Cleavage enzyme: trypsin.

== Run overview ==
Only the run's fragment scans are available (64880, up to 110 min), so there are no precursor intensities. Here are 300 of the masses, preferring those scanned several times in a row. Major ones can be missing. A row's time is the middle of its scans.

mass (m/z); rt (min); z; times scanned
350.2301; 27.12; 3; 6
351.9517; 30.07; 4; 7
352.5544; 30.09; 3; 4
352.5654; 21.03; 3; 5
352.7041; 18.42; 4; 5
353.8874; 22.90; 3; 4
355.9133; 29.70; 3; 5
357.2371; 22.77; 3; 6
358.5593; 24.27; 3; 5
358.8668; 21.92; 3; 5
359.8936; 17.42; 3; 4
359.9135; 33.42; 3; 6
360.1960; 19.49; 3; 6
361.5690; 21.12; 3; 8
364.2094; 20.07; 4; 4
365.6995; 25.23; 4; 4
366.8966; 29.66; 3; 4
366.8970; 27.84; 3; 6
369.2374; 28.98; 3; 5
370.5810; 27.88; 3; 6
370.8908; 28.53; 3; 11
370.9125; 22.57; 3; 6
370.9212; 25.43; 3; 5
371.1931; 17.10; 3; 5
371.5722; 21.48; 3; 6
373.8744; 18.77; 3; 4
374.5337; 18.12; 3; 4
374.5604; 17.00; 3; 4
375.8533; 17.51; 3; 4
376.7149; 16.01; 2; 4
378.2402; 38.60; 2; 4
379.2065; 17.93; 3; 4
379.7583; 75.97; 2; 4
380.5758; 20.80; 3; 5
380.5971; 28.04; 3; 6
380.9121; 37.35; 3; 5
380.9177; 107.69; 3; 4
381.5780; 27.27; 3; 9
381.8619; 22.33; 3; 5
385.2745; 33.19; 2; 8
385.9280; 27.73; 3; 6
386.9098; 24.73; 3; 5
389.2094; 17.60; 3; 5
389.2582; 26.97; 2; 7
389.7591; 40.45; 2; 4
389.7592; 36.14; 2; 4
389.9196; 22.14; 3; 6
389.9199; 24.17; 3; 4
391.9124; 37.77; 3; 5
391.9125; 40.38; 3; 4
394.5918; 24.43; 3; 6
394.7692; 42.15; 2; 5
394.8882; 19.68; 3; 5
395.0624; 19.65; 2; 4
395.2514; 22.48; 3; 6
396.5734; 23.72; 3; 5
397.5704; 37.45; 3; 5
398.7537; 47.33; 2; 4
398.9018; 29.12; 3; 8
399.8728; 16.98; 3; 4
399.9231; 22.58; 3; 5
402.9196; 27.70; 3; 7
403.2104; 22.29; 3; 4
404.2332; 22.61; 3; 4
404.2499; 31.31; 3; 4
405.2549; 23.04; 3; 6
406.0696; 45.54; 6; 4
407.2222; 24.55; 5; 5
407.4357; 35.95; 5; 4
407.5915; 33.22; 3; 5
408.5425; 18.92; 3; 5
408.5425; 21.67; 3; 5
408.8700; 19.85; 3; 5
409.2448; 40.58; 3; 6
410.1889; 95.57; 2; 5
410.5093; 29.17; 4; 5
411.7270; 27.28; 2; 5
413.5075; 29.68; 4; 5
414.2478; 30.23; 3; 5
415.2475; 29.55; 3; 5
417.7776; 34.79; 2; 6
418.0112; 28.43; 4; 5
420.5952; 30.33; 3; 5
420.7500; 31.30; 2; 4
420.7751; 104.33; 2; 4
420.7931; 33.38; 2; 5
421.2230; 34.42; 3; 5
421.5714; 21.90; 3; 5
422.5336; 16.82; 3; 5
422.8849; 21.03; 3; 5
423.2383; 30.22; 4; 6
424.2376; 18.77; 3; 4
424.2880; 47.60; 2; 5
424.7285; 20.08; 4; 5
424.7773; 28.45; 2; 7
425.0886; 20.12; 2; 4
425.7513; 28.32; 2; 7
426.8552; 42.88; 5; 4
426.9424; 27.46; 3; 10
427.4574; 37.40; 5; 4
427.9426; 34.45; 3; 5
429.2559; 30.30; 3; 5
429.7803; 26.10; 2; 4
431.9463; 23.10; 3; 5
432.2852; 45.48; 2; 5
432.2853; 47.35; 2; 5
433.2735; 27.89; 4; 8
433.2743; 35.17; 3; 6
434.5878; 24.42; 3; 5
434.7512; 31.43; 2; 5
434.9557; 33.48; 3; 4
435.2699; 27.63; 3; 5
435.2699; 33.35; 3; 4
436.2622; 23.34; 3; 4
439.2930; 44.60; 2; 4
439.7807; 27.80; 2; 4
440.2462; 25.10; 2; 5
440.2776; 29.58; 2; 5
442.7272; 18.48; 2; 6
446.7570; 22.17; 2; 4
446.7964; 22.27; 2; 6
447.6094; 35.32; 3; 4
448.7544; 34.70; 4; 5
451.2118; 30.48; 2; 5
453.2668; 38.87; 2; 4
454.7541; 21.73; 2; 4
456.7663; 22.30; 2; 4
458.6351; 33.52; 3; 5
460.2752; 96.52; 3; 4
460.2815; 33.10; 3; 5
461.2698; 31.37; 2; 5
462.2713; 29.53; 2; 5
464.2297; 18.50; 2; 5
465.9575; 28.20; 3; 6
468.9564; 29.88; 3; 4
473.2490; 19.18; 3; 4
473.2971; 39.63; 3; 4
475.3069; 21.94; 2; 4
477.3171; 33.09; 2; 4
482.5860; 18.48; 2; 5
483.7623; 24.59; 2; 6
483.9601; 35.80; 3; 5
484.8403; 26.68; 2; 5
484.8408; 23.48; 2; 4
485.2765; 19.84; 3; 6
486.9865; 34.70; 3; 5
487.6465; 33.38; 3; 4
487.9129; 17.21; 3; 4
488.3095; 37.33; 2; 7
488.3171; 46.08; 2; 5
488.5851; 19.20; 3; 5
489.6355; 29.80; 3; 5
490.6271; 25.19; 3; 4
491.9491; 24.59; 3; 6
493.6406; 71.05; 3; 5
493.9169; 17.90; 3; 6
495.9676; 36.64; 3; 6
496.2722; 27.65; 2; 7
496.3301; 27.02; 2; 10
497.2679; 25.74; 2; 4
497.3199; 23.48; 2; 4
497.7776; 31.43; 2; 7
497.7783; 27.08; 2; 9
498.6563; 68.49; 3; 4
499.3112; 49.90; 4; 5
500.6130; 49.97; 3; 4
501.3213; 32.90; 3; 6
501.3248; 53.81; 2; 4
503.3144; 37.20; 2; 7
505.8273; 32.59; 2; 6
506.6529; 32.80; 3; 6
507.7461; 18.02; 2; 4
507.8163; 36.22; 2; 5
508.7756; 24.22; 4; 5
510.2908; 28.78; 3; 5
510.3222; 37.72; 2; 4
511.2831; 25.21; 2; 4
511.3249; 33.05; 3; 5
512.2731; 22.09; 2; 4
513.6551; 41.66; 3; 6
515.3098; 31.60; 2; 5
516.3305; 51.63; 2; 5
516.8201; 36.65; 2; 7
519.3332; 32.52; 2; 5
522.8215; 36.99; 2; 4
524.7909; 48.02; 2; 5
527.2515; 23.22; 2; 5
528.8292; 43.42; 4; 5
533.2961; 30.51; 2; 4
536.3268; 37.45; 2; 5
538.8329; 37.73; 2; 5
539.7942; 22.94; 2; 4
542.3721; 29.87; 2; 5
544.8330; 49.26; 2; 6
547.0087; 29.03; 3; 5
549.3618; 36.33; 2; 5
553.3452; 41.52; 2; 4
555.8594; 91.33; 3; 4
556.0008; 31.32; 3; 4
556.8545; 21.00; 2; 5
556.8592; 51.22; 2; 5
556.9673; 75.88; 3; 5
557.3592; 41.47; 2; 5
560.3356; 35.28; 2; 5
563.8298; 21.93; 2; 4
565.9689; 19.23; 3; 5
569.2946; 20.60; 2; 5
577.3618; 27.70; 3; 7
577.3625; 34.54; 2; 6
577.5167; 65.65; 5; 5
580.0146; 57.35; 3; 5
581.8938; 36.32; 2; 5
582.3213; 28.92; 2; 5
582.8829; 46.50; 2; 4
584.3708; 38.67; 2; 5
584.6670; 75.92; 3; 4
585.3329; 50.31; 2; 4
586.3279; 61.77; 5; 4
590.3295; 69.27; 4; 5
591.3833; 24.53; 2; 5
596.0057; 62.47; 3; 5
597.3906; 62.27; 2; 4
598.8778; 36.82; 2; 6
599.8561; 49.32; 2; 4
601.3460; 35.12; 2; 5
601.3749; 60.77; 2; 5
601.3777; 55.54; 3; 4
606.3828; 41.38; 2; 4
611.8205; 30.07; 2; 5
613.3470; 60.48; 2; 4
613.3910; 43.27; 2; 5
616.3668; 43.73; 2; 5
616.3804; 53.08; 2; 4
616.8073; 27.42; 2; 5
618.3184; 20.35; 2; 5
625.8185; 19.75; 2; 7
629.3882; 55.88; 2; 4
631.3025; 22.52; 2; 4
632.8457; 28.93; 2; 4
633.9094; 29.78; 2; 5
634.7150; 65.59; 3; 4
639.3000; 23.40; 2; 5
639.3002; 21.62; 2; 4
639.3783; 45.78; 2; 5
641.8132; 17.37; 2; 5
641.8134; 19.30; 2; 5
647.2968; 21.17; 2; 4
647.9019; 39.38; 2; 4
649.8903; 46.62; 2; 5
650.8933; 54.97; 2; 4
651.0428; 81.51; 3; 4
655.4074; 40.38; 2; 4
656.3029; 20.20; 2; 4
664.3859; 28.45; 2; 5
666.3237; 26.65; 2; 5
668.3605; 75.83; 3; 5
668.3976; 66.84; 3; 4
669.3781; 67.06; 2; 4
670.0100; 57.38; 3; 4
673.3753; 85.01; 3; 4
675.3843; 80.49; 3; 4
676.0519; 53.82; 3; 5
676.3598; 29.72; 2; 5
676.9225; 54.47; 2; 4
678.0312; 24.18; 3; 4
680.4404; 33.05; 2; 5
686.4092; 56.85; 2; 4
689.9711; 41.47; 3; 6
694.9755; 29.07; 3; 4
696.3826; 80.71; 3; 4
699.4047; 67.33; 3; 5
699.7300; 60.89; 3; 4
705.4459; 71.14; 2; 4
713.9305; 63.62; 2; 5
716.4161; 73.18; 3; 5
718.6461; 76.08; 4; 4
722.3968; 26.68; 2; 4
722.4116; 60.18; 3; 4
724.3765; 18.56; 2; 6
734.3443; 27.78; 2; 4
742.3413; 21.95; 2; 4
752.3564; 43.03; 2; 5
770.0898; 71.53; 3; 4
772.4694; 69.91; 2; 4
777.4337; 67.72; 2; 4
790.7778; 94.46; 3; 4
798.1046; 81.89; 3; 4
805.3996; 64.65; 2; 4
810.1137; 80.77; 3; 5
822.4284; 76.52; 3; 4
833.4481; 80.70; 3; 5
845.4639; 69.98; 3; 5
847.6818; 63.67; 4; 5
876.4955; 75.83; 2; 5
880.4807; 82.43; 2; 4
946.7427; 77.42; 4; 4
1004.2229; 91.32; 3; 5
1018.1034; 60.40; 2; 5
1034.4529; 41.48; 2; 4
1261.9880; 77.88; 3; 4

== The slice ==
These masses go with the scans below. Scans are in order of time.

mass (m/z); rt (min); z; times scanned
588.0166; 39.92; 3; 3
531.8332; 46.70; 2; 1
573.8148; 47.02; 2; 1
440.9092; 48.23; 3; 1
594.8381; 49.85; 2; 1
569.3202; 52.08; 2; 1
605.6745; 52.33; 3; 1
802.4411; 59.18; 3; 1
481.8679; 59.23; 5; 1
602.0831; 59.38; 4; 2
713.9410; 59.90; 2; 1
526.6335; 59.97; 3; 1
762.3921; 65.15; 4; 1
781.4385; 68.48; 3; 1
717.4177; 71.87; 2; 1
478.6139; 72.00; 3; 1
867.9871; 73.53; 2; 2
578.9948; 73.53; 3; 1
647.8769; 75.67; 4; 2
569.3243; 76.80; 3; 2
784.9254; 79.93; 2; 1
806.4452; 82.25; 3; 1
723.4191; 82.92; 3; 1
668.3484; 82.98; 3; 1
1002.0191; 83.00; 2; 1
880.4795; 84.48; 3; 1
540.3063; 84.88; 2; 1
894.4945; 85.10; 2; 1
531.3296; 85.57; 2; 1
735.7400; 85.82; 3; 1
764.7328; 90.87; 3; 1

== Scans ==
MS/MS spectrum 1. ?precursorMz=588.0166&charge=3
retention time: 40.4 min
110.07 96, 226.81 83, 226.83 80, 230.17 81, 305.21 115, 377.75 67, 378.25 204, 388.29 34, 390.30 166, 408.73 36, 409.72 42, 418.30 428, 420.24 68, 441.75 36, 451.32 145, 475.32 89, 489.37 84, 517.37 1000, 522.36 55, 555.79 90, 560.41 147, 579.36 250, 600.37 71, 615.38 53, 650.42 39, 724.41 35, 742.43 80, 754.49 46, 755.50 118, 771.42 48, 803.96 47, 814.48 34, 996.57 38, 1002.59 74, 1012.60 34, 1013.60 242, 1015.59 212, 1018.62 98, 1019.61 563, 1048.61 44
Candidates, best first: no peptide assigned

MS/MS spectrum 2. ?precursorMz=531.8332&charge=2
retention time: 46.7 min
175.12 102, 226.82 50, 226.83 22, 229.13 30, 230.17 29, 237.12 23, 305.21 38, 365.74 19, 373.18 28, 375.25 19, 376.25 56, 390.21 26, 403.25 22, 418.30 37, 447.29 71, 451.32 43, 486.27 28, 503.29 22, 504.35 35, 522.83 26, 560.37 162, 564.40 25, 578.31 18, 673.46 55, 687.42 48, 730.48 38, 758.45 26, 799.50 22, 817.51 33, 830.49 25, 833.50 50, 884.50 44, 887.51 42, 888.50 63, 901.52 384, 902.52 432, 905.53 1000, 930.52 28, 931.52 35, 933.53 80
Candidates, best first:
- [TMTpro]-AAIIGSAR	0.99
Assigned peaks: 175.12 = y1+ +R, 390.21 = y4+ +GSA, 503.29 = y5+ +I, 687.42 = y7+ +AI, 376.25 = b1+ +[TMTpro]-A, 447.29 = b2+ +A, 560.37 = b3+ +I, 673.46 = b4+ +I, 730.48 = b5+ +G, 817.51 = b6+ +S, 229.13 = y2-NH3+, 373.18 = y4-NH3+, 486.27 = y5-NH3+, 799.50 = b6-H2O+, 522.83 = precursor-H2O++, 305.21 = cleaved tag

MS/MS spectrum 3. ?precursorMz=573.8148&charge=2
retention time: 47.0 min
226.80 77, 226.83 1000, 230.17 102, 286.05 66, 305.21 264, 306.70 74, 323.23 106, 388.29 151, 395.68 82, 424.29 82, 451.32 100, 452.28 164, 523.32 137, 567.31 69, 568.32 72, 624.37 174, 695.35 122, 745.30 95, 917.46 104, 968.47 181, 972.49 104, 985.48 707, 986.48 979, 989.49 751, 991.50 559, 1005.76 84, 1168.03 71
Candidates, best first:
- [TMTpro]-FATYNAR	0.90
Assigned peaks: 695.35 = y6+, 452.28 = b1+ +[TMTpro]-F, 523.32 = b2+ +A, 624.37 = b3+ +T, 424.29 = a1+, 305.21 = cleaved tag

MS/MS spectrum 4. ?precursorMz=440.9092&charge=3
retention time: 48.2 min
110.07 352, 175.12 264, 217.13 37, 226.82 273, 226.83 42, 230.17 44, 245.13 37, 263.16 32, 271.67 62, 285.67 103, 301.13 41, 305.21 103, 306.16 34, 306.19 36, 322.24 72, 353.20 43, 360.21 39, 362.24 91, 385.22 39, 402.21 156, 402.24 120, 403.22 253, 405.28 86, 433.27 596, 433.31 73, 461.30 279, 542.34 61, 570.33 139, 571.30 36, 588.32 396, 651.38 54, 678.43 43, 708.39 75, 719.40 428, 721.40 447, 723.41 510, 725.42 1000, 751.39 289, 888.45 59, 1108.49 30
Candidates, best first:
- [TMTpro]-QHYWNLR	0.99
Assigned peaks: 175.12 = y1+ +R, 402.24 = y3+ +NL, 588.32 = y4+ +W, 751.39 = y5+ +Y, 888.45 = y6+ +H, 433.27 = b1+ +[TMTpro]-Q, 570.33 = b2+ +H, 285.67 = b2++, 385.22 = y3-NH3+, 571.30 = y4-NH3+, 405.28 = a1+, 542.34 = a2+, 110.07 = imm. H, 305.21 = cleaved tag

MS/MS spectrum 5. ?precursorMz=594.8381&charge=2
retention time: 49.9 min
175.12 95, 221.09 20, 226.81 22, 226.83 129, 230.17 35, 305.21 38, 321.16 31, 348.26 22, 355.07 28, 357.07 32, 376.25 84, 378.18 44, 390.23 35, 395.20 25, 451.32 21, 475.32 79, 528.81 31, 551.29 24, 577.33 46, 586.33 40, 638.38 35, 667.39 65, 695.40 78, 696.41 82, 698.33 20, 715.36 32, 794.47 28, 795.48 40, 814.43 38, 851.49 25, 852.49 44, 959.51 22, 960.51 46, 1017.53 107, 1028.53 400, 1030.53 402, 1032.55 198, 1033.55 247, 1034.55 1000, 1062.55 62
Candidates, best first:
- [TMTpro]-AVYGVGYR	0.99
Assigned peaks: 175.12 = y1+ +R, 395.20 = y3+ +GY, 551.29 = y5+ +GV, 376.25 = b1+ +[TMTpro]-A, 475.32 = b2+ +V, 638.38 = b3+ +Y, 695.40 = b4+ +G, 794.47 = b5+ +V, 851.49 = b6+ +G, 321.16 = y2-NH3+, 378.18 = y3-NH3+, 348.26 = a1+, 586.33 = precursor-NH3++, 305.21 = cleaved tag

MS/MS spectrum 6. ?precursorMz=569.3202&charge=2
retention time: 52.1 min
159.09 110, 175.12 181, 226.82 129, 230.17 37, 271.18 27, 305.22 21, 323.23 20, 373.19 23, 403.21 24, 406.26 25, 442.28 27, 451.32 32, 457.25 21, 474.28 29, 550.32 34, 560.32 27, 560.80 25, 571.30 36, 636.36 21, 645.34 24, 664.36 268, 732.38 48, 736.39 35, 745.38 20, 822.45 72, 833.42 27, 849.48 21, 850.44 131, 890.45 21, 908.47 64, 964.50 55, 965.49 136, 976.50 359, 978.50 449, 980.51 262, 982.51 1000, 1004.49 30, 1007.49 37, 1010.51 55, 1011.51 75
Candidates, best first:
- [TMTpro]-TSGNWLR	0.99
Assigned peaks: 175.12 = y1+ +R, 474.28 = y3+ +WL, 645.34 = y5+ +GN, 732.38 = y6+ +S, 406.26 = b1+ +[TMTpro]-T, 550.32 = b3+ +SG, 664.36 = b4+ +N, 850.44 = b5+ +W, 271.18 = y2-NH3+, 457.25 = y3-NH3+, 571.30 = y4-NH3+, 636.36 = a4+, 822.45 = a5+, 560.32 = precursor-H2O++, 560.80 = precursor-NH3++, 159.09 = imm. W, 305.22 = cleaved tag

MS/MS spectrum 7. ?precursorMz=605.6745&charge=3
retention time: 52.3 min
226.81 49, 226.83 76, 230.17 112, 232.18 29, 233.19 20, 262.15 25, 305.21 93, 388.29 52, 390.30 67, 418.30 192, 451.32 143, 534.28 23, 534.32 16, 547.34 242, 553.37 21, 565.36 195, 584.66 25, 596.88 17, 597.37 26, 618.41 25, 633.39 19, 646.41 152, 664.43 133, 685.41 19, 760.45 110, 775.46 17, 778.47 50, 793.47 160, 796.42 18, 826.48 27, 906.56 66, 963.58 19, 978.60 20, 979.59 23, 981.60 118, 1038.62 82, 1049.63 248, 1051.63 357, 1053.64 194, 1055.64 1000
Candidates, best first: no reliable match

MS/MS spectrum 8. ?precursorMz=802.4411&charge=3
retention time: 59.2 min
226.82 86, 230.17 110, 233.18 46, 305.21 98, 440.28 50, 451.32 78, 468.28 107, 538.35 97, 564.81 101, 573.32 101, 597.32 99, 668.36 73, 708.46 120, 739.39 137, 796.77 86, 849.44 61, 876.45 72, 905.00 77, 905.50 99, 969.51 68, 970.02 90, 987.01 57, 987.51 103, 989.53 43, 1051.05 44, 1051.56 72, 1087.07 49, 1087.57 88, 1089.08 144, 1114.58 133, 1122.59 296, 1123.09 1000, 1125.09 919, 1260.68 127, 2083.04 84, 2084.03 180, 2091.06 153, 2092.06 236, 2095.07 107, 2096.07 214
Candidates, best first:
- [TMTpro]-YEAAHLRPYYEGLSK[TMTpro]	0.99
Assigned peaks: 451.32 = y1+ +K[TMTpro], 538.35 = y2+ +S, 708.46 = y4+ +GL, 1260.68 = y8+, 905.00 = y13++, 468.28 = b1+ +[TMTpro]-Y, 597.32 = b2+ +E, 668.36 = b3+ +A, 739.39 = b4+ +A, 876.45 = b5+ +H, 989.53 = b6+ +L, 573.32 = b7++ +R, 849.44 = b11++, 564.81 = b7-NH3++, 440.28 = a1+, 796.77 = precursor-NH3+++, 305.21 = cleaved tag, 905.50 = y13++ 13C

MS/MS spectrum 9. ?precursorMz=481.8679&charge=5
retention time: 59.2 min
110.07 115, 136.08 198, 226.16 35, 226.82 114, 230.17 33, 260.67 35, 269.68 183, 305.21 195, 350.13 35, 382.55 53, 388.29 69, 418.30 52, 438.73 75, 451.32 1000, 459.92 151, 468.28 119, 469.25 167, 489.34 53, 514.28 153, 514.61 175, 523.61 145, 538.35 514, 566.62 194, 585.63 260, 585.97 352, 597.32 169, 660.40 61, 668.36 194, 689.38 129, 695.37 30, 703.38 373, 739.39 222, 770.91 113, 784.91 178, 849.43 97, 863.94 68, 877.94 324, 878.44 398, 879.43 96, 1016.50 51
Same neutral mass as scan 8, in a different charge state and at about the same time. The peaks in common include that scan's b1+, b2+, b3+, b4+, b11++, y1+ and y2+.
Candidates, best first:
- [TMTpro]-YEAAHLRPYYEGLSK[TMTpro]	0.99
Assigned peaks: 451.32 = y1+ +K[TMTpro], 226.16 = y1++, 538.35 = y2+ +S, 269.68 = y2++, 468.28 = b1+ +[TMTpro]-Y, 597.32 = b2+ +E, 668.36 = b3+ +A, 739.39 = b4+ +A, 438.73 = b5++ +H, 382.55 = b7+++ +LR, 703.38 = b9++ +PY, 469.25 = b9+++, 784.91 = b10++ +Y, 523.61 = b10+++, 849.43 = b11++ +E, 566.62 = b11+++, 877.94 = b12++ +G, 585.63 = b12+++, 260.67 = y2-H2O++, 350.13 = internal-YEG, 110.07 = imm. H, 136.08 = imm. Y, 305.21 = cleaved tag, 585.97 = b12+++ 13C, 878.44 = b12++ 13C

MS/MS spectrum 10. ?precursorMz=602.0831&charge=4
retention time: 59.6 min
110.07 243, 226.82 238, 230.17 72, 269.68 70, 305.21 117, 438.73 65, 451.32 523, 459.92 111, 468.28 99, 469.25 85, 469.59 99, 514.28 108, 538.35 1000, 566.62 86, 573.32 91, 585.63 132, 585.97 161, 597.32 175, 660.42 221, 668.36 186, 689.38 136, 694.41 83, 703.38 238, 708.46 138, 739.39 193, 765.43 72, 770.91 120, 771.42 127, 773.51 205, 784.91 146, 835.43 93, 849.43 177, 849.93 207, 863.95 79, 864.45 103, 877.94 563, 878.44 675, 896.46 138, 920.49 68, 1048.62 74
The same neutral mass as scan 9, in a different charge state and at about the same time. The peaks in common include that scan's b10++, b11++, b11+++, b12++, b12+++, y1+, y2+ and y2++.
Candidates, best first:
- [TMTpro]-YEAAHLRPYYEGLSK[TMTpro]	0.99
Assigned peaks: 451.32 = y1+ +K[TMTpro], 538.35 = y2+ +S, 269.68 = y2++, 708.46 = y4+ +GL, 765.43 = y10++, 468.28 = b1+ +[TMTpro]-Y, 597.32 = b2+ +E, 668.36 = b3+ +A, 739.39 = b4+ +A, 438.73 = b5++ +H, 573.32 = b7++ +LR, 703.38 = b9++ +PY, 469.25 = b9+++, 784.91 = b10++ +Y, 849.43 = b11++ +E, 566.62 = b11+++, 877.94 = b12++ +G, 585.63 = b12+++, 110.07 = imm. H, 305.21 = cleaved tag, 469.59 = b9+++ 13C, 585.97 = b12+++ 13C, 849.93 = b11++ 13C, 878.44 = b12++ 13C

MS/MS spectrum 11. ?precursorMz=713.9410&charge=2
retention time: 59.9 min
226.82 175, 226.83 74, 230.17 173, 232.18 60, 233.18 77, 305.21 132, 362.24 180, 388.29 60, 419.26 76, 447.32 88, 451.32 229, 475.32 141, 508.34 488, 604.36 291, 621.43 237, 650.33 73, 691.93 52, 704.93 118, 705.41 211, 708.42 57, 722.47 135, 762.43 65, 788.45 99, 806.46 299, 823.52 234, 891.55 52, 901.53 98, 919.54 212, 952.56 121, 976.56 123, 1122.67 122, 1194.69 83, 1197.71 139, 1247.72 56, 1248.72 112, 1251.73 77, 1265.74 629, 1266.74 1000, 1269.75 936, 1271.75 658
Candidates, best first:
- [TMTpro]-GLETTLGK[TMTpro]	0.99
Assigned peaks: 451.32 = y1+ +K[TMTpro], 508.34 = y2+ +G, 621.43 = y3+ +L, 722.47 = y4+ +T, 823.52 = y5+ +T, 952.56 = y6+ +E, 362.24 = b1+ +[TMTpro]-G, 475.32 = b2+ +L, 604.36 = b3+ +E, 705.41 = b4+ +T, 806.46 = b5+ +T, 919.54 = b6+ +L, 976.56 = b7+ +G, 788.45 = b5-H2O+, 901.53 = b6-H2O+, 447.32 = a2+, 891.55 = a6+, 704.93 = precursor-H2O++, 305.21 = cleaved tag

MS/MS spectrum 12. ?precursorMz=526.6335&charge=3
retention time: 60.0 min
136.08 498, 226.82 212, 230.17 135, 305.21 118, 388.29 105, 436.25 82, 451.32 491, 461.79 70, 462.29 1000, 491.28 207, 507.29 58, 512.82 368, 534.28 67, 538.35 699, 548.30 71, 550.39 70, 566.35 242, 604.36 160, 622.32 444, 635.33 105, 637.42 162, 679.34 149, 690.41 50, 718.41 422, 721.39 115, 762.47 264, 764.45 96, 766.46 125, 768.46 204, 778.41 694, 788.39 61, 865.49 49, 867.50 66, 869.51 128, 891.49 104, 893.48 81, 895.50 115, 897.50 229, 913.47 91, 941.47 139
Candidates, best first:
- [TMTpro]-MADVGYVSK[TMTpro]	0.99
Assigned peaks: 451.32 = y1+ +K[TMTpro], 538.35 = y2+ +S, 637.42 = y3+ +V, 436.25 = b1+ +[TMTpro]-M, 507.29 = b2+ +A, 622.32 = b3+ +D, 721.39 = b4+ +V, 778.41 = b5+ +G, 941.47 = b6+ +Y, 913.47 = a6+, 136.08 = imm. Y, 305.21 = cleaved tag

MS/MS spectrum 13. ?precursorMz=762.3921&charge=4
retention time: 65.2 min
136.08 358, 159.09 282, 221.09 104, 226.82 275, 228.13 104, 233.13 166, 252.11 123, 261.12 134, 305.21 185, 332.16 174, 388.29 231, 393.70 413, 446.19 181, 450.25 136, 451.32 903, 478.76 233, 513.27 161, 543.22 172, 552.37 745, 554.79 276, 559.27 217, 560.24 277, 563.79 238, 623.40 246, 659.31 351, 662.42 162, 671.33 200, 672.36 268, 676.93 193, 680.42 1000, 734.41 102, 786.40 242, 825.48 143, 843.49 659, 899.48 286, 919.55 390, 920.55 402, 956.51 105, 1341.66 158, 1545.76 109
Candidates, best first:
- NHGHIINIGSTAGSWPYAGGNVYGATK[TMTpro]	0.99
Assigned peaks: 451.32 = y1+ +K[TMTpro], 552.37 = y2+ +T, 623.40 = y3+ +A, 680.42 = y4+ +G, 843.49 = y5+ +Y, 252.11 = b2+ +NH, 446.19 = b4+ +GH, 559.27 = b5+ +I, 672.36 = b6+ +I, 786.40 = b7+ +N, 393.70 = b7++, 899.48 = b8+ +I, 450.25 = b8++, 956.51 = b9+ +G, 478.76 = b9++, 1545.76 = b15+, 662.42 = y4-H2O+, 825.48 = y5-H2O+, 513.27 = b10-H2O++, 563.79 = b11-H2O++, 1341.66 = b14-H2O+, 671.33 = b14-H2O++, 221.09 = internal-YG, 228.13 = internal-IN, 233.13 = internal-PY-CO, 261.12 = internal-PY, 332.16 = internal-PYA, 560.24 = internal-PYAGGN, 136.08 = imm. Y, 159.09 = imm. W, 305.21 = cleaved tag

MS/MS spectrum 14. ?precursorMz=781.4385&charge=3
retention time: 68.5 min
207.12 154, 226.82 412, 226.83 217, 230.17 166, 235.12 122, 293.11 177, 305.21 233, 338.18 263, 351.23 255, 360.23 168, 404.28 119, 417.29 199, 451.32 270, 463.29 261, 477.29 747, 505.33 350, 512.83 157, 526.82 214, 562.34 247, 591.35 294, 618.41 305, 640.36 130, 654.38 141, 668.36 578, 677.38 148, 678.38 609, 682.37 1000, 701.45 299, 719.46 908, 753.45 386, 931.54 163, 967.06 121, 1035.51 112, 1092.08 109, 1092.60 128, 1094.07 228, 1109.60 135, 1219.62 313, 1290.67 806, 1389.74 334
Candidates, best first:
- [TMTpro]-VTITPHVAAITRPAEAVEY	0.99
Assigned peaks: 1035.51 = y9+, 1219.62 = y11+ +AI, 1290.67 = y12+ +A, 1389.74 = y13+ +V, 404.28 = b1+ +[TMTpro]-V, 505.33 = b2+ +T, 618.41 = b3+ +I, 719.46 = b4+ +T, 477.29 = b6++ +PH, 526.82 = b7++ +V, 562.34 = b8++ +A, 931.54 = b15++, 967.06 = b16++ +A, 293.11 = y2-H2O+, 701.45 = b4-H2O+, 207.12 = internal-PH-CO, 235.12 = internal-PH, 305.21 = cleaved tag

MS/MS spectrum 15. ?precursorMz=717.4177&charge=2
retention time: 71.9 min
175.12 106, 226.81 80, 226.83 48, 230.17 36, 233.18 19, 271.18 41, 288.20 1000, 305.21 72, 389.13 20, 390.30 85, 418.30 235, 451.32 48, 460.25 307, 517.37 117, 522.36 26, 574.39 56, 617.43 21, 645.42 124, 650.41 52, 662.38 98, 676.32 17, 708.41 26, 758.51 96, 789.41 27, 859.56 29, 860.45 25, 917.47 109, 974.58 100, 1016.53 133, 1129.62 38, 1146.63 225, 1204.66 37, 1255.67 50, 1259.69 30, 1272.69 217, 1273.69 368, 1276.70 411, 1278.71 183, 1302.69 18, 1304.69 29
Candidates, best first:
- [TMTpro]-LVGALTDGDIR	0.99
Assigned peaks: 175.12 = y1+ +R, 288.20 = y2+ +I, 460.25 = y4+ +GD, 676.32 = y6+ +TD, 789.41 = y7+ +L, 860.45 = y8+ +A, 917.47 = y9+ +G, 1016.53 = y10+ +V, 418.30 = b1+ +[TMTpro]-L, 517.37 = b2+ +V, 574.39 = b3+ +G, 645.42 = b4+ +A, 758.51 = b5+ +L, 859.56 = b6+ +T, 974.58 = b7+ +D, 1146.63 = b9+ +GD, 271.18 = y2-NH3+, 390.30 = a1+, 617.43 = a4+, 708.41 = precursor-H2O++, 389.13 = internal-TDGD, 305.21 = cleaved tag

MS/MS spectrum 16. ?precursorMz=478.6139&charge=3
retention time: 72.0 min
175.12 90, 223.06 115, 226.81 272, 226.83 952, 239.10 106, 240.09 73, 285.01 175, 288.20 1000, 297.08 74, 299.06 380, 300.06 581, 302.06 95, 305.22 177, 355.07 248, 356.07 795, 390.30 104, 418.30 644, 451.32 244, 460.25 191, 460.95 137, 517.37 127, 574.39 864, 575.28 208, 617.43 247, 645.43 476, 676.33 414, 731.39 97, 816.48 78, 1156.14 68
The same neutral mass as scan 15, in a different charge state and at about the same time. The peaks in common include scan 15's b1+, b2+, b3+, b4+, y1+, y2+, y4+ and y6+.
Candidates, best first:
- [TMTpro]-LVGALTDGDIR	0.99
Assigned peaks: 175.12 = y1+ +R, 288.20 = y2+ +I, 460.25 = y4+ +GD, 575.28 = y5+ +D, 676.33 = y6+ +T, 418.30 = b1+ +[TMTpro]-L, 517.37 = b2+ +V, 574.39 = b3+ +G, 645.43 = b4+ +A, 390.30 = a1+, 617.43 = a4+, 305.22 = cleaved tag

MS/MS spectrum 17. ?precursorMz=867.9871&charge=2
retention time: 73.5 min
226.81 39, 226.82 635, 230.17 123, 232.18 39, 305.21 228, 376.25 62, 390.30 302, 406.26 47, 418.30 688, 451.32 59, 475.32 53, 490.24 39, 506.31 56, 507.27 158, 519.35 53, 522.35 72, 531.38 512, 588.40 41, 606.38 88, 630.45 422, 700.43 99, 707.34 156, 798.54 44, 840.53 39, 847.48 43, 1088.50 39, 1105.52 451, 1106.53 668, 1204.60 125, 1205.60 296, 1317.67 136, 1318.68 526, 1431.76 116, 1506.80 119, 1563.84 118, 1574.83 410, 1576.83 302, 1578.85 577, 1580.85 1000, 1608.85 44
Candidates, best first:
- [TMTpro]-IIVPATEAENFAR	0.99
Assigned peaks: 507.27 = y4+, 707.34 = y6+ +AE, 1105.52 = y10+, 1204.60 = y11+ +V, 1317.67 = y12+ +I, 418.30 = b1+ +[TMTpro]-I, 531.38 = b2+ +I, 630.45 = b3+ +V, 798.54 = b5+ +PA, 490.24 = y4-NH3+, 1088.50 = y10-NH3+, 390.30 = a1+, 305.21 = cleaved tag

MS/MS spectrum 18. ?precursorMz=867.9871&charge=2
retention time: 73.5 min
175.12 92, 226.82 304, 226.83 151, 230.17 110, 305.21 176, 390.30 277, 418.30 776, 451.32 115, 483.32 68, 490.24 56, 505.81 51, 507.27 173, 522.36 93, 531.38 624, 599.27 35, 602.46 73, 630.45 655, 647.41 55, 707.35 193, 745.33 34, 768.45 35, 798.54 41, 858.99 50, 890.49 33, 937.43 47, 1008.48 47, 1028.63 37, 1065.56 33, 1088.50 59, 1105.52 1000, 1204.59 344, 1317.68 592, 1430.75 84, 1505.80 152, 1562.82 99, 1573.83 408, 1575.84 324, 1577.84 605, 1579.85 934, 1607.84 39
The same precursor as scan 17 and at about the same time. Shared peaks include scan 17's b2+, b3+, b5+, y4+, y6+, y10+, y11+ and y12+.
Candidates, best first:
- [TMTpro]-IIVPATEAENFAR	0.99
Assigned peaks: 175.12 = y1+ +R, 507.27 = y4+ +NFA, 707.35 = y6+ +AE, 937.43 = y8+ +TE, 1008.48 = y9+ +A, 1105.52 = y10+ +P, 1204.59 = y11+ +V, 1317.68 = y12+ +I, 418.30 = b1+ +[TMTpro]-I, 531.38 = b2+ +I, 630.45 = b3+ +V, 798.54 = b5+ +PA, 1028.63 = b7+ +TE, 490.24 = y4-NH3+, 1088.50 = y10-NH3+, 390.30 = a1+, 602.46 = a3+, 858.99 = precursor-H2O++, 599.27 = internal-PATEAE, 305.21 = cleaved tag

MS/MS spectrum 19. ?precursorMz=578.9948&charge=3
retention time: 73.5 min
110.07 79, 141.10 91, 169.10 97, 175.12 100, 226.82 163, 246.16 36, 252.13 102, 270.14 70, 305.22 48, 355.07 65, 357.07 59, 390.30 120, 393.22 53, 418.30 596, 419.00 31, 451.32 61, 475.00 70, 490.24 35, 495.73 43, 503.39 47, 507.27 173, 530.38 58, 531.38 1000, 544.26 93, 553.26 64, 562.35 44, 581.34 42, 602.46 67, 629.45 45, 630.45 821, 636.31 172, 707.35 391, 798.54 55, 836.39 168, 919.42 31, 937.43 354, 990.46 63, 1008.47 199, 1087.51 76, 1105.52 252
The same neutral mass as scan 17, in a different charge state and at about the same time. The peaks in common include scan 17's b1+, b2+, b3+, b5+, y4+, y6+ and y10+.
Candidates, best first:
- [TMTpro]-IIVPATEAENFAR	0.99
Assigned peaks: 175.12 = y1+ +R, 246.16 = y2+ +A, 393.22 = y3+ +F, 507.27 = y4+ +N, 636.31 = y5+ +E, 707.35 = y6+ +A, 836.39 = y7+ +E, 937.43 = y8+ +T, 1008.47 = y9+ +A, 1105.52 = y10+ +P, 553.26 = y10++, 418.30 = b1+ +[TMTpro]-I, 531.38 = b2+ +I, 630.45 = b3+ +V, 798.54 = b5+ +PA, 490.24 = y4-NH3+, 919.42 = y8-H2O+, 990.46 = y9-H2O+, 495.73 = y9-H2O++, 1087.51 = y10-H2O+, 544.26 = y10-H2O++, 390.30 = a1+, 503.39 = a2+, 602.46 = a3+, 141.10 = internal-PA-CO, 169.10 = internal-PA, 252.13 = internal-PAT-H2O, 270.14 = internal-PAT, 305.22 = cleaved tag

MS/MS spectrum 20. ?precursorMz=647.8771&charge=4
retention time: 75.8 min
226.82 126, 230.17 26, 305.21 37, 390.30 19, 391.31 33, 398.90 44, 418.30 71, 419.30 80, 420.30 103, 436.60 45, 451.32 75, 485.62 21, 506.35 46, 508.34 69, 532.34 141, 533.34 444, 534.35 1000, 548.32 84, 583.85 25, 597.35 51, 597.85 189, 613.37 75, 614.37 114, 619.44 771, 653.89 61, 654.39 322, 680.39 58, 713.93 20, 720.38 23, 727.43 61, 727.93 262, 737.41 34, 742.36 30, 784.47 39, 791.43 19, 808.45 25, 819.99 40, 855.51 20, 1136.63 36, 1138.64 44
Candidates, best first:
- [TMTpro]-ADDK[TMTpro]GVIFIAAAANDGK[TMTpro]	0.99
Assigned peaks: 451.32 = y1+ +K[TMTpro], 508.34 = y2+ +G, 737.41 = y4+ +ND, 808.45 = y5+ +A, 548.32 = b5++, 597.85 = b6++ +V, 654.39 = b7++ +I, 727.93 = b8++ +F, 784.47 = b9++ +I, 819.99 = b10++ +A, 855.51 = b11++ +A, 720.38 = y4-NH3+, 791.43 = y5-NH3+, 305.21 = cleaved tag

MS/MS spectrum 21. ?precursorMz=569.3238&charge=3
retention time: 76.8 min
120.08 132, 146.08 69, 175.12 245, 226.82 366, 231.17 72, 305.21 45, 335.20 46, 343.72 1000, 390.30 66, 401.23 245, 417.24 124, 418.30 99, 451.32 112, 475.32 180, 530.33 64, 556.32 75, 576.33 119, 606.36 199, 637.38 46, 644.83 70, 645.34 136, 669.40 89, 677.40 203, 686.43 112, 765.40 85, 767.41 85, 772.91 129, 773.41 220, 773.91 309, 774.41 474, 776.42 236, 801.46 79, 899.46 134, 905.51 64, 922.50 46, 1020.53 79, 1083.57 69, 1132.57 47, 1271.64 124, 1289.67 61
Candidates, best first:
- [TMTpro]-IGMAIDDLRLER	0.99
Assigned peaks: 175.12 = y1+ +R, 417.24 = y3+ +LE, 686.43 = y5+ +LR, 343.72 = y5++, 801.46 = y6+ +D, 401.23 = y6++, 644.83 = y11++, 418.30 = b1+ +[TMTpro]-I, 475.32 = b2+ +G, 606.36 = b3+ +M, 677.40 = b4+ +A, 905.51 = b6+ +ID, 1020.53 = b7+ +D, 556.32 = y4-NH3+, 669.40 = y5-NH3+, 335.20 = y5-NH3++, 899.46 = y7-NH3+, 1083.57 = y9-NH3+, 1271.64 = y11-NH3+, 390.30 = a1+, 305.21 = cleaved tag

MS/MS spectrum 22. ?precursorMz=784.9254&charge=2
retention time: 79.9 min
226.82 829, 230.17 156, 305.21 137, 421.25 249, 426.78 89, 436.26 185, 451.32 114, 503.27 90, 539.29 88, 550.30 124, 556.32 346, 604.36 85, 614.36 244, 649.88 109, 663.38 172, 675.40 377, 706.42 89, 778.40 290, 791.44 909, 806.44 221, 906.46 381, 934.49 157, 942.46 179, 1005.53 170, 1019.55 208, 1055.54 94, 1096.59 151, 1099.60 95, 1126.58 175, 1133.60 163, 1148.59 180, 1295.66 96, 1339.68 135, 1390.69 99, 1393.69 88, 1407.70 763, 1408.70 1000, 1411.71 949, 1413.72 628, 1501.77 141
Candidates, best first:
- [TMTpro]-MNLDQLEFVR	0.99
Assigned peaks: 421.25 = y3+ +FVR, 791.44 = y6+ +QLE, 1133.60 = y9+ +NLD, 436.26 = b1+ +[TMTpro]-M, 550.30 = b2+ +N, 663.38 = b3+ +L, 778.40 = b4+ +D, 906.46 = b5+ +Q, 1019.55 = b6+ +L, 1148.59 = b7+ +E, 1295.66 = b8+ +F, 305.21 = cleaved tag
Looks chimeric with: [TMTpro]-K[TMTpro]DFLDALGAEEPGLNR, charge 3, m/z 785.10; its peaks: 556.32 = y5+, 942.46 = y9+, 1055.54 = y10+, 1126.58 = y11+, 1501.77 = y14+

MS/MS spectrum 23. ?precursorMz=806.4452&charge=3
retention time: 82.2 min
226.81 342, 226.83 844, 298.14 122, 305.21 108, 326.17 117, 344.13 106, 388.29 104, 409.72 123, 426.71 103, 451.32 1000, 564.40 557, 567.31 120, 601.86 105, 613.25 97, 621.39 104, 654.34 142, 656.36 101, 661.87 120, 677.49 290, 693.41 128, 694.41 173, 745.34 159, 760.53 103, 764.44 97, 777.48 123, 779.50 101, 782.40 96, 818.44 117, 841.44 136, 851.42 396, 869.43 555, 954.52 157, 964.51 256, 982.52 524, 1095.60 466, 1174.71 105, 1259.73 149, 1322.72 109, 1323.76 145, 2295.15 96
Candidates, best first:
- [TMTpro]-FDSAGSLIPAESNM[Oxidation]LIK[TMTpro]	0.99
Assigned peaks: 451.32 = y1+ +K[TMTpro], 564.40 = y2+ +I, 677.49 = y3+ +L, 1322.72 = y9+, 661.87 = y9++, 567.31 = b2+ +[TMTpro]-FD, 654.34 = b3+ +S, 782.40 = b5+ +AG, 869.43 = b6+ +S, 982.52 = b7+ +L, 1095.60 = b8+ +I, 760.53 = y4-CH4SO+, 851.42 = b6-H2O+, 964.51 = b7-H2O+, 841.44 = a6+, 954.52 = a7+, 298.14 = internal-PAE, 305.21 = cleaved tag

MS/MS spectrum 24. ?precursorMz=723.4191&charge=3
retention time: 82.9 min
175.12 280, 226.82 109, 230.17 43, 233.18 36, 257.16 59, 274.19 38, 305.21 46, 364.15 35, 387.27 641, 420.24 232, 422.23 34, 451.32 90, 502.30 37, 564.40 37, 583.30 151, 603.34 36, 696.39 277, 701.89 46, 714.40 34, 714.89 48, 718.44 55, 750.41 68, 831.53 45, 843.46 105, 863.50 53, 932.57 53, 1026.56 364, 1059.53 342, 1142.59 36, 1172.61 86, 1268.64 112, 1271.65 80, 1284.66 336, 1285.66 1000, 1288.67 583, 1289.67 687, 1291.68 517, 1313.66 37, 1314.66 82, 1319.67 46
Candidates, best first:
- [TMTpro]-QITAITPEALDM[Oxidation]LK[TMTpro]	0.90
Assigned peaks: 451.32 = y1+ +K[TMTpro], 564.40 = y2+ +L, 718.44 = b4+, 831.53 = b5+ +I, 932.57 = b6+ +T, 305.21 = cleaved tag
Looks chimeric with: [TMTpro]-DYIFTDLVR, charge 2, m/z 723.40; its peaks: 175.12 = y1+, 274.19 = y2+, 387.27 = y3+, 502.30 = y4+, 583.30 = b2+, 603.34 = y5+, 696.39 = b3+, 750.41 = y6+, 843.46 = b4+, 863.50 = y7+, 1026.56 = y8+, 1059.53 = b6+, 1172.61 = b7+

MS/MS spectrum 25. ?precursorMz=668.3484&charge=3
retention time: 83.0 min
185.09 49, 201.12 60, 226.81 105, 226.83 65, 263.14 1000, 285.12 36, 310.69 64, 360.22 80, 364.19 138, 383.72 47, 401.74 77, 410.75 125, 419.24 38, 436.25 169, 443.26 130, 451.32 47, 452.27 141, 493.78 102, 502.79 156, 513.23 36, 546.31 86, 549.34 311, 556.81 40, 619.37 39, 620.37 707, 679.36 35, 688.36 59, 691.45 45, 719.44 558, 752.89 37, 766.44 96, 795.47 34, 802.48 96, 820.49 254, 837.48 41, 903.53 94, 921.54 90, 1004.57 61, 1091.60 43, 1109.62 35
Candidates, best first:
- [TMTpro]-MIAVTTTSGTGSEVTPF	0.99
Assigned peaks: 263.14 = y2+ +PF, 364.19 = y3+ +T, 436.25 = b1+ +[TMTpro]-M, 549.34 = b2+ +I, 620.37 = b3+ +A, 719.44 = b4+ +V, 820.49 = b5+ +T, 921.54 = b6+ +T, 1109.62 = b8+ +TS, 802.48 = b5-H2O+, 903.53 = b6-H2O+, 1004.57 = b7-H2O+, 1091.60 = b8-H2O+, 691.45 = a4+, 201.12 = internal-VT

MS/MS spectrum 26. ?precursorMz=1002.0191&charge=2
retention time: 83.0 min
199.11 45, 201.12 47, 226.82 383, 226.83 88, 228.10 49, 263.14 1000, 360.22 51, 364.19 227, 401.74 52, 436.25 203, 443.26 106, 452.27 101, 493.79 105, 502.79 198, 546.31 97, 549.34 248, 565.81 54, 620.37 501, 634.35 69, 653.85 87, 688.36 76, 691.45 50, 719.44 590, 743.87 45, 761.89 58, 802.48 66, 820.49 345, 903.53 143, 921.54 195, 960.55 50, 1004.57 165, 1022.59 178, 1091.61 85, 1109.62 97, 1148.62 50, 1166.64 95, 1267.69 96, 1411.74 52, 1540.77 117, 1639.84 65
Same neutral mass as scan 25, in a different charge state and at about the same time. Shared peaks include that scan's b2+, b3+, b4+, b5+, b6+, b8+, y2+ and y3+.
Candidates, best first:
- [TMTpro]-MIAVTTTSGTGSEVTPF	0.99
Assigned peaks: 263.14 = y2+ +PF, 364.19 = y3+ +T, 436.25 = b1+ +[TMTpro]-M, 549.34 = b2+ +I, 620.37 = b3+ +A, 719.44 = b4+ +V, 820.49 = b5+ +T, 921.54 = b6+ +T, 1022.59 = b7+ +T, 1109.62 = b8+ +S, 1166.64 = b9+ +G, 1267.69 = b10+ +T, 1411.74 = b12+ +GS, 1540.77 = b13+ +E, 1639.84 = b14+ +V, 802.48 = b5-H2O+, 903.53 = b6-H2O+, 1004.57 = b7-H2O+, 1091.61 = b8-H2O+, 1148.62 = b9-H2O+, 691.45 = a4+, 199.11 = internal-TP, 201.12 = internal-VT

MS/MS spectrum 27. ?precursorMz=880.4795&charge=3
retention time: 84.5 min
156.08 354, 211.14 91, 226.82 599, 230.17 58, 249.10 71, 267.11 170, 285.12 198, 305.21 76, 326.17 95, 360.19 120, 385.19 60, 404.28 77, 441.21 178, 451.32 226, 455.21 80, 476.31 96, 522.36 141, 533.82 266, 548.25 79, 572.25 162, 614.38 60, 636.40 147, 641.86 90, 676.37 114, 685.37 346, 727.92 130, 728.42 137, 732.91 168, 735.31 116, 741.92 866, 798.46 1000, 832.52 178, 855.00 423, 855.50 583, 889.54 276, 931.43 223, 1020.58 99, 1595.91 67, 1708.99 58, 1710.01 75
Candidates, best first:
- [TMTpro]-VK[TMTpro]DDSESLLLPVYMGVEH	0.99
Assigned peaks: 156.08 = y1+ +H, 285.12 = y2+ +E, 441.21 = y4+ +GV, 572.25 = y5+ +M, 735.31 = y6+ +Y, 931.43 = y8+ +PV, 404.28 = b1+ +[TMTpro]-V, 476.31 = b3++ +K[TMTpro]D, 533.82 = b4++ +D, 641.86 = b6++ +SE, 685.37 = b7++ +S, 741.92 = b8++ +L, 1595.91 = b9+ +L, 798.46 = b9++, 1708.99 = b10+ +L, 855.00 = b10++, 267.11 = y2-H2O+, 676.37 = b7-H2O++, 732.91 = b8-H2O++, 211.14 = internal-LP, 360.19 = internal-PVY, 548.25 = internal-PVYMG, 305.21 = cleaved tag, 855.50 = b10++ 13C

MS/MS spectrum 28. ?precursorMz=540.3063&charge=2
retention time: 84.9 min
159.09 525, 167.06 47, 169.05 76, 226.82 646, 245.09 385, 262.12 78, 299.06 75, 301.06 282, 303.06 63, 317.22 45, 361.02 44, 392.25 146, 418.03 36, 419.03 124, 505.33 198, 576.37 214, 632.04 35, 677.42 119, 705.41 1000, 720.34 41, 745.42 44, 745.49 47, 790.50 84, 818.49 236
Candidates, best first:
- [TMTpro]-SIAELWG	0.70
Assigned peaks: 262.12 = y2+ +WG, 392.25 = b1+ +[TMTpro]-S, 505.33 = b2+ +I, 576.37 = b3+ +A, 705.41 = b4+ +E, 818.49 = b5+ +L, 677.42 = a4+, 790.50 = a5+, 159.09 = imm. W

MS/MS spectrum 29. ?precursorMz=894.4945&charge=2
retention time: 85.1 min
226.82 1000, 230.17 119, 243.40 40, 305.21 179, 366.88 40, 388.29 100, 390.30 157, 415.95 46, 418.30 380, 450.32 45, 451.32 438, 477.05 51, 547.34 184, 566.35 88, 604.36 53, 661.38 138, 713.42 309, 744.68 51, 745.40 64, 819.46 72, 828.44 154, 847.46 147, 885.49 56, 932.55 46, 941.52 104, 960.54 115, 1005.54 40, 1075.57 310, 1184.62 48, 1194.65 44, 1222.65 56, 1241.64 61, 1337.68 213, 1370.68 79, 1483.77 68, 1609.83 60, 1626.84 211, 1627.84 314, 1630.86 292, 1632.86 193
Candidates, best first:
- [TMTpro]-IQ[Deamidated]GGWLDFDK[TMTpro]	0.99
Assigned peaks: 451.32 = y1+ +K[TMTpro], 566.35 = y2+ +D, 713.42 = y3+ +F, 828.44 = y4+ +D, 941.52 = y5+ +L, 1184.62 = y7+ +GW, 1241.64 = y8+ +G, 1370.68 = y9+ +Q[Deamidated], 418.30 = b1+ +[TMTpro]-I, 547.34 = b2+ +Q[Deamidated], 604.36 = b3+ +G, 661.38 = b4+ +G, 847.46 = b5+ +W, 960.54 = b6+ +L, 1075.57 = b7+ +D, 1222.65 = b8+ +F, 1337.68 = b9+ +D, 390.30 = a1+, 819.46 = a5+, 932.55 = a6+, 1194.65 = a8+, 885.49 = precursor-H2O++, 305.21 = cleaved tag

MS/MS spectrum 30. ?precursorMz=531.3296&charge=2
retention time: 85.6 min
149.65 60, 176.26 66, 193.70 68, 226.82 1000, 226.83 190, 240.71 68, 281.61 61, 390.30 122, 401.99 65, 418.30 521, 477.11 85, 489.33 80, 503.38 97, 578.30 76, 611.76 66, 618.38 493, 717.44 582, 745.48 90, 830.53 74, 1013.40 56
Candidates, best first: unknown

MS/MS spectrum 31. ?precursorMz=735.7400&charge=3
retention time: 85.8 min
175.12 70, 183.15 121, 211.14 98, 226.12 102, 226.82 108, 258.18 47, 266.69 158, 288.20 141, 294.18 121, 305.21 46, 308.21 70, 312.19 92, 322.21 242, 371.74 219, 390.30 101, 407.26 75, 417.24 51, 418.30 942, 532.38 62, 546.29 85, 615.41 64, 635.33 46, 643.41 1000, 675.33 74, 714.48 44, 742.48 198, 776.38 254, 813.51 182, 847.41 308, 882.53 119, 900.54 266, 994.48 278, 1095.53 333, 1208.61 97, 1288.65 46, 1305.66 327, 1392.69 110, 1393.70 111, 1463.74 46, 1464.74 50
Candidates, best first:
- [TMTpro]-LPQVASPLTFATEEEIR	0.99
Assigned peaks: 175.12 = y1+ +R, 288.20 = y2+ +I, 417.24 = y3+ +E, 546.29 = y4+ +E, 675.33 = y5+ +E, 776.38 = y6+ +T, 847.41 = y7+ +A, 994.48 = y8+ +F, 1095.53 = y9+ +T, 1208.61 = y10+ +L, 1305.66 = y11+ +P, 1392.69 = y12+ +S, 1463.74 = y13+ +A, 418.30 = b1+ +[TMTpro]-L, 643.41 = b3+ +PQ, 742.48 = b4+ +V, 813.51 = b5+ +A, 900.54 = b6+ +S, 882.53 = b6-H2O+, 390.30 = a1+, 615.41 = a3+, 714.48 = a4+, 183.15 = internal-PL-CO, 211.14 = internal-PL, 226.12 = internal-PQ, 294.18 = internal-PLT-H2O, 312.19 = internal-PLT, 305.21 = cleaved tag, 1393.70 = y12+ 13C, 1464.74 = y13+ 13C

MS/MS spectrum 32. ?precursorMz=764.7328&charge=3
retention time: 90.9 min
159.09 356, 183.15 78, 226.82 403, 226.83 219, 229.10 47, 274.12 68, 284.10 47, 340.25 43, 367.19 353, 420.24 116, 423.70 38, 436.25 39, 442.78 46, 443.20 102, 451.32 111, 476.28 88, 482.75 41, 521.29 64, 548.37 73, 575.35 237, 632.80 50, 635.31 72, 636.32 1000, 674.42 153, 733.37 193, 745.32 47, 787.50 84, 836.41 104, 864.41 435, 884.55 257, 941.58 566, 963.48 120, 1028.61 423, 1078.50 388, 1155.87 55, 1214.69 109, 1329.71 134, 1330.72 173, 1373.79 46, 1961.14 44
Candidates, best first:
- [TMTpro]-DTDPMVDWSGPLVVLTSR	0.99
Assigned peaks: 476.28 = y4+, 575.35 = y5+ +V, 674.42 = y6+ +V, 787.50 = y7+ +L, 884.55 = y8+ +P, 442.78 = y8++, 941.58 = y9+ +G, 1028.61 = y10+ +S, 1214.69 = y11+ +W, 1329.71 = y12+ +D, 420.24 = b1+ +[TMTpro]-D, 521.29 = b2+ +T, 636.32 = b3+ +D, 733.37 = b4+ +P, 864.41 = b5+ +M, 963.48 = b6+ +V, 1078.50 = b7+ +D, 836.41 = a5+, 229.10 = internal-PM, 274.12 = internal-WS, 443.20 = internal-DPMV, 159.09 = imm. W, 1330.72 = y12+ 13C

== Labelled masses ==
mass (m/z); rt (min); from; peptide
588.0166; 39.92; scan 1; unlabelled
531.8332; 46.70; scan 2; [TMTpro]-AAIIGSAR
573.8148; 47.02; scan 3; [TMTpro]-FATYNAR
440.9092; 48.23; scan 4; [TMTpro]-QHYWNLR
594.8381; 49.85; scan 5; [TMTpro]-AVYGVGYR
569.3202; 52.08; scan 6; [TMTpro]-TSGNWLR
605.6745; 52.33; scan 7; unlabelled
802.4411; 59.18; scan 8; [TMTpro]-YEAAHLRPYYEGLSK[TMTpro]
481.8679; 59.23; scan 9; [TMTpro]-YEAAHLRPYYEGLSK[TMTpro]
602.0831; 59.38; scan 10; [TMTpro]-YEAAHLRPYYEGLSK[TMTpro]
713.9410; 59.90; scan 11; [TMTpro]-GLETTLGK[TMTpro]
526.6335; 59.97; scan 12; [TMTpro]-MADVGYVSK[TMTpro]
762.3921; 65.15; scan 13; NHGHIINIGSTAGSWPYAGGNVYGATK[TMTpro]
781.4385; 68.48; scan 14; [TMTpro]-VTITPHVAAITRPAEAVEY
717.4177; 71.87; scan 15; [TMTpro]-LVGALTDGDIR
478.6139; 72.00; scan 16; [TMTpro]-LVGALTDGDIR
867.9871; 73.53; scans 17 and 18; [TMTpro]-IIVPATEAENFAR
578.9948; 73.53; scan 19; [TMTpro]-IIVPATEAENFAR
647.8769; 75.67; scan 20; [TMTpro]-ADDK[TMTpro]GVIFIAAAANDGK[TMTpro]
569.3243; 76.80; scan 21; [TMTpro]-IGMAIDDLRLER
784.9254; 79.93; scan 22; [TMTpro]-MNLDQLEFVR
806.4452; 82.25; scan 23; [TMTpro]-FDSAGSLIPAESNM[Oxidation]LIK[TMTpro]
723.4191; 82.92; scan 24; [TMTpro]-QITAITPEALDM[Oxidation]LK[TMTpro]
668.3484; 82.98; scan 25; [TMTpro]-MIAVTTTSGTGSEVTPF
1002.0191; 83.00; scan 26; [TMTpro]-MIAVTTTSGTGSEVTPF
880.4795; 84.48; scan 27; [TMTpro]-VK[TMTpro]DDSESLLLPVYMGVEH
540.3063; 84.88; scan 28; [TMTpro]-SIAELWG (uncertain)
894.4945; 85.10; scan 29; [TMTpro]-IQ[Deamidated]GGWLDFDK[TMTpro]
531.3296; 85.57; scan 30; unlabelled
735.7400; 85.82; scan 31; [TMTpro]-LPQVASPLTFATEEEIR
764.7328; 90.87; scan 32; [TMTpro]-DTDPMVDWSGPLVVLTSR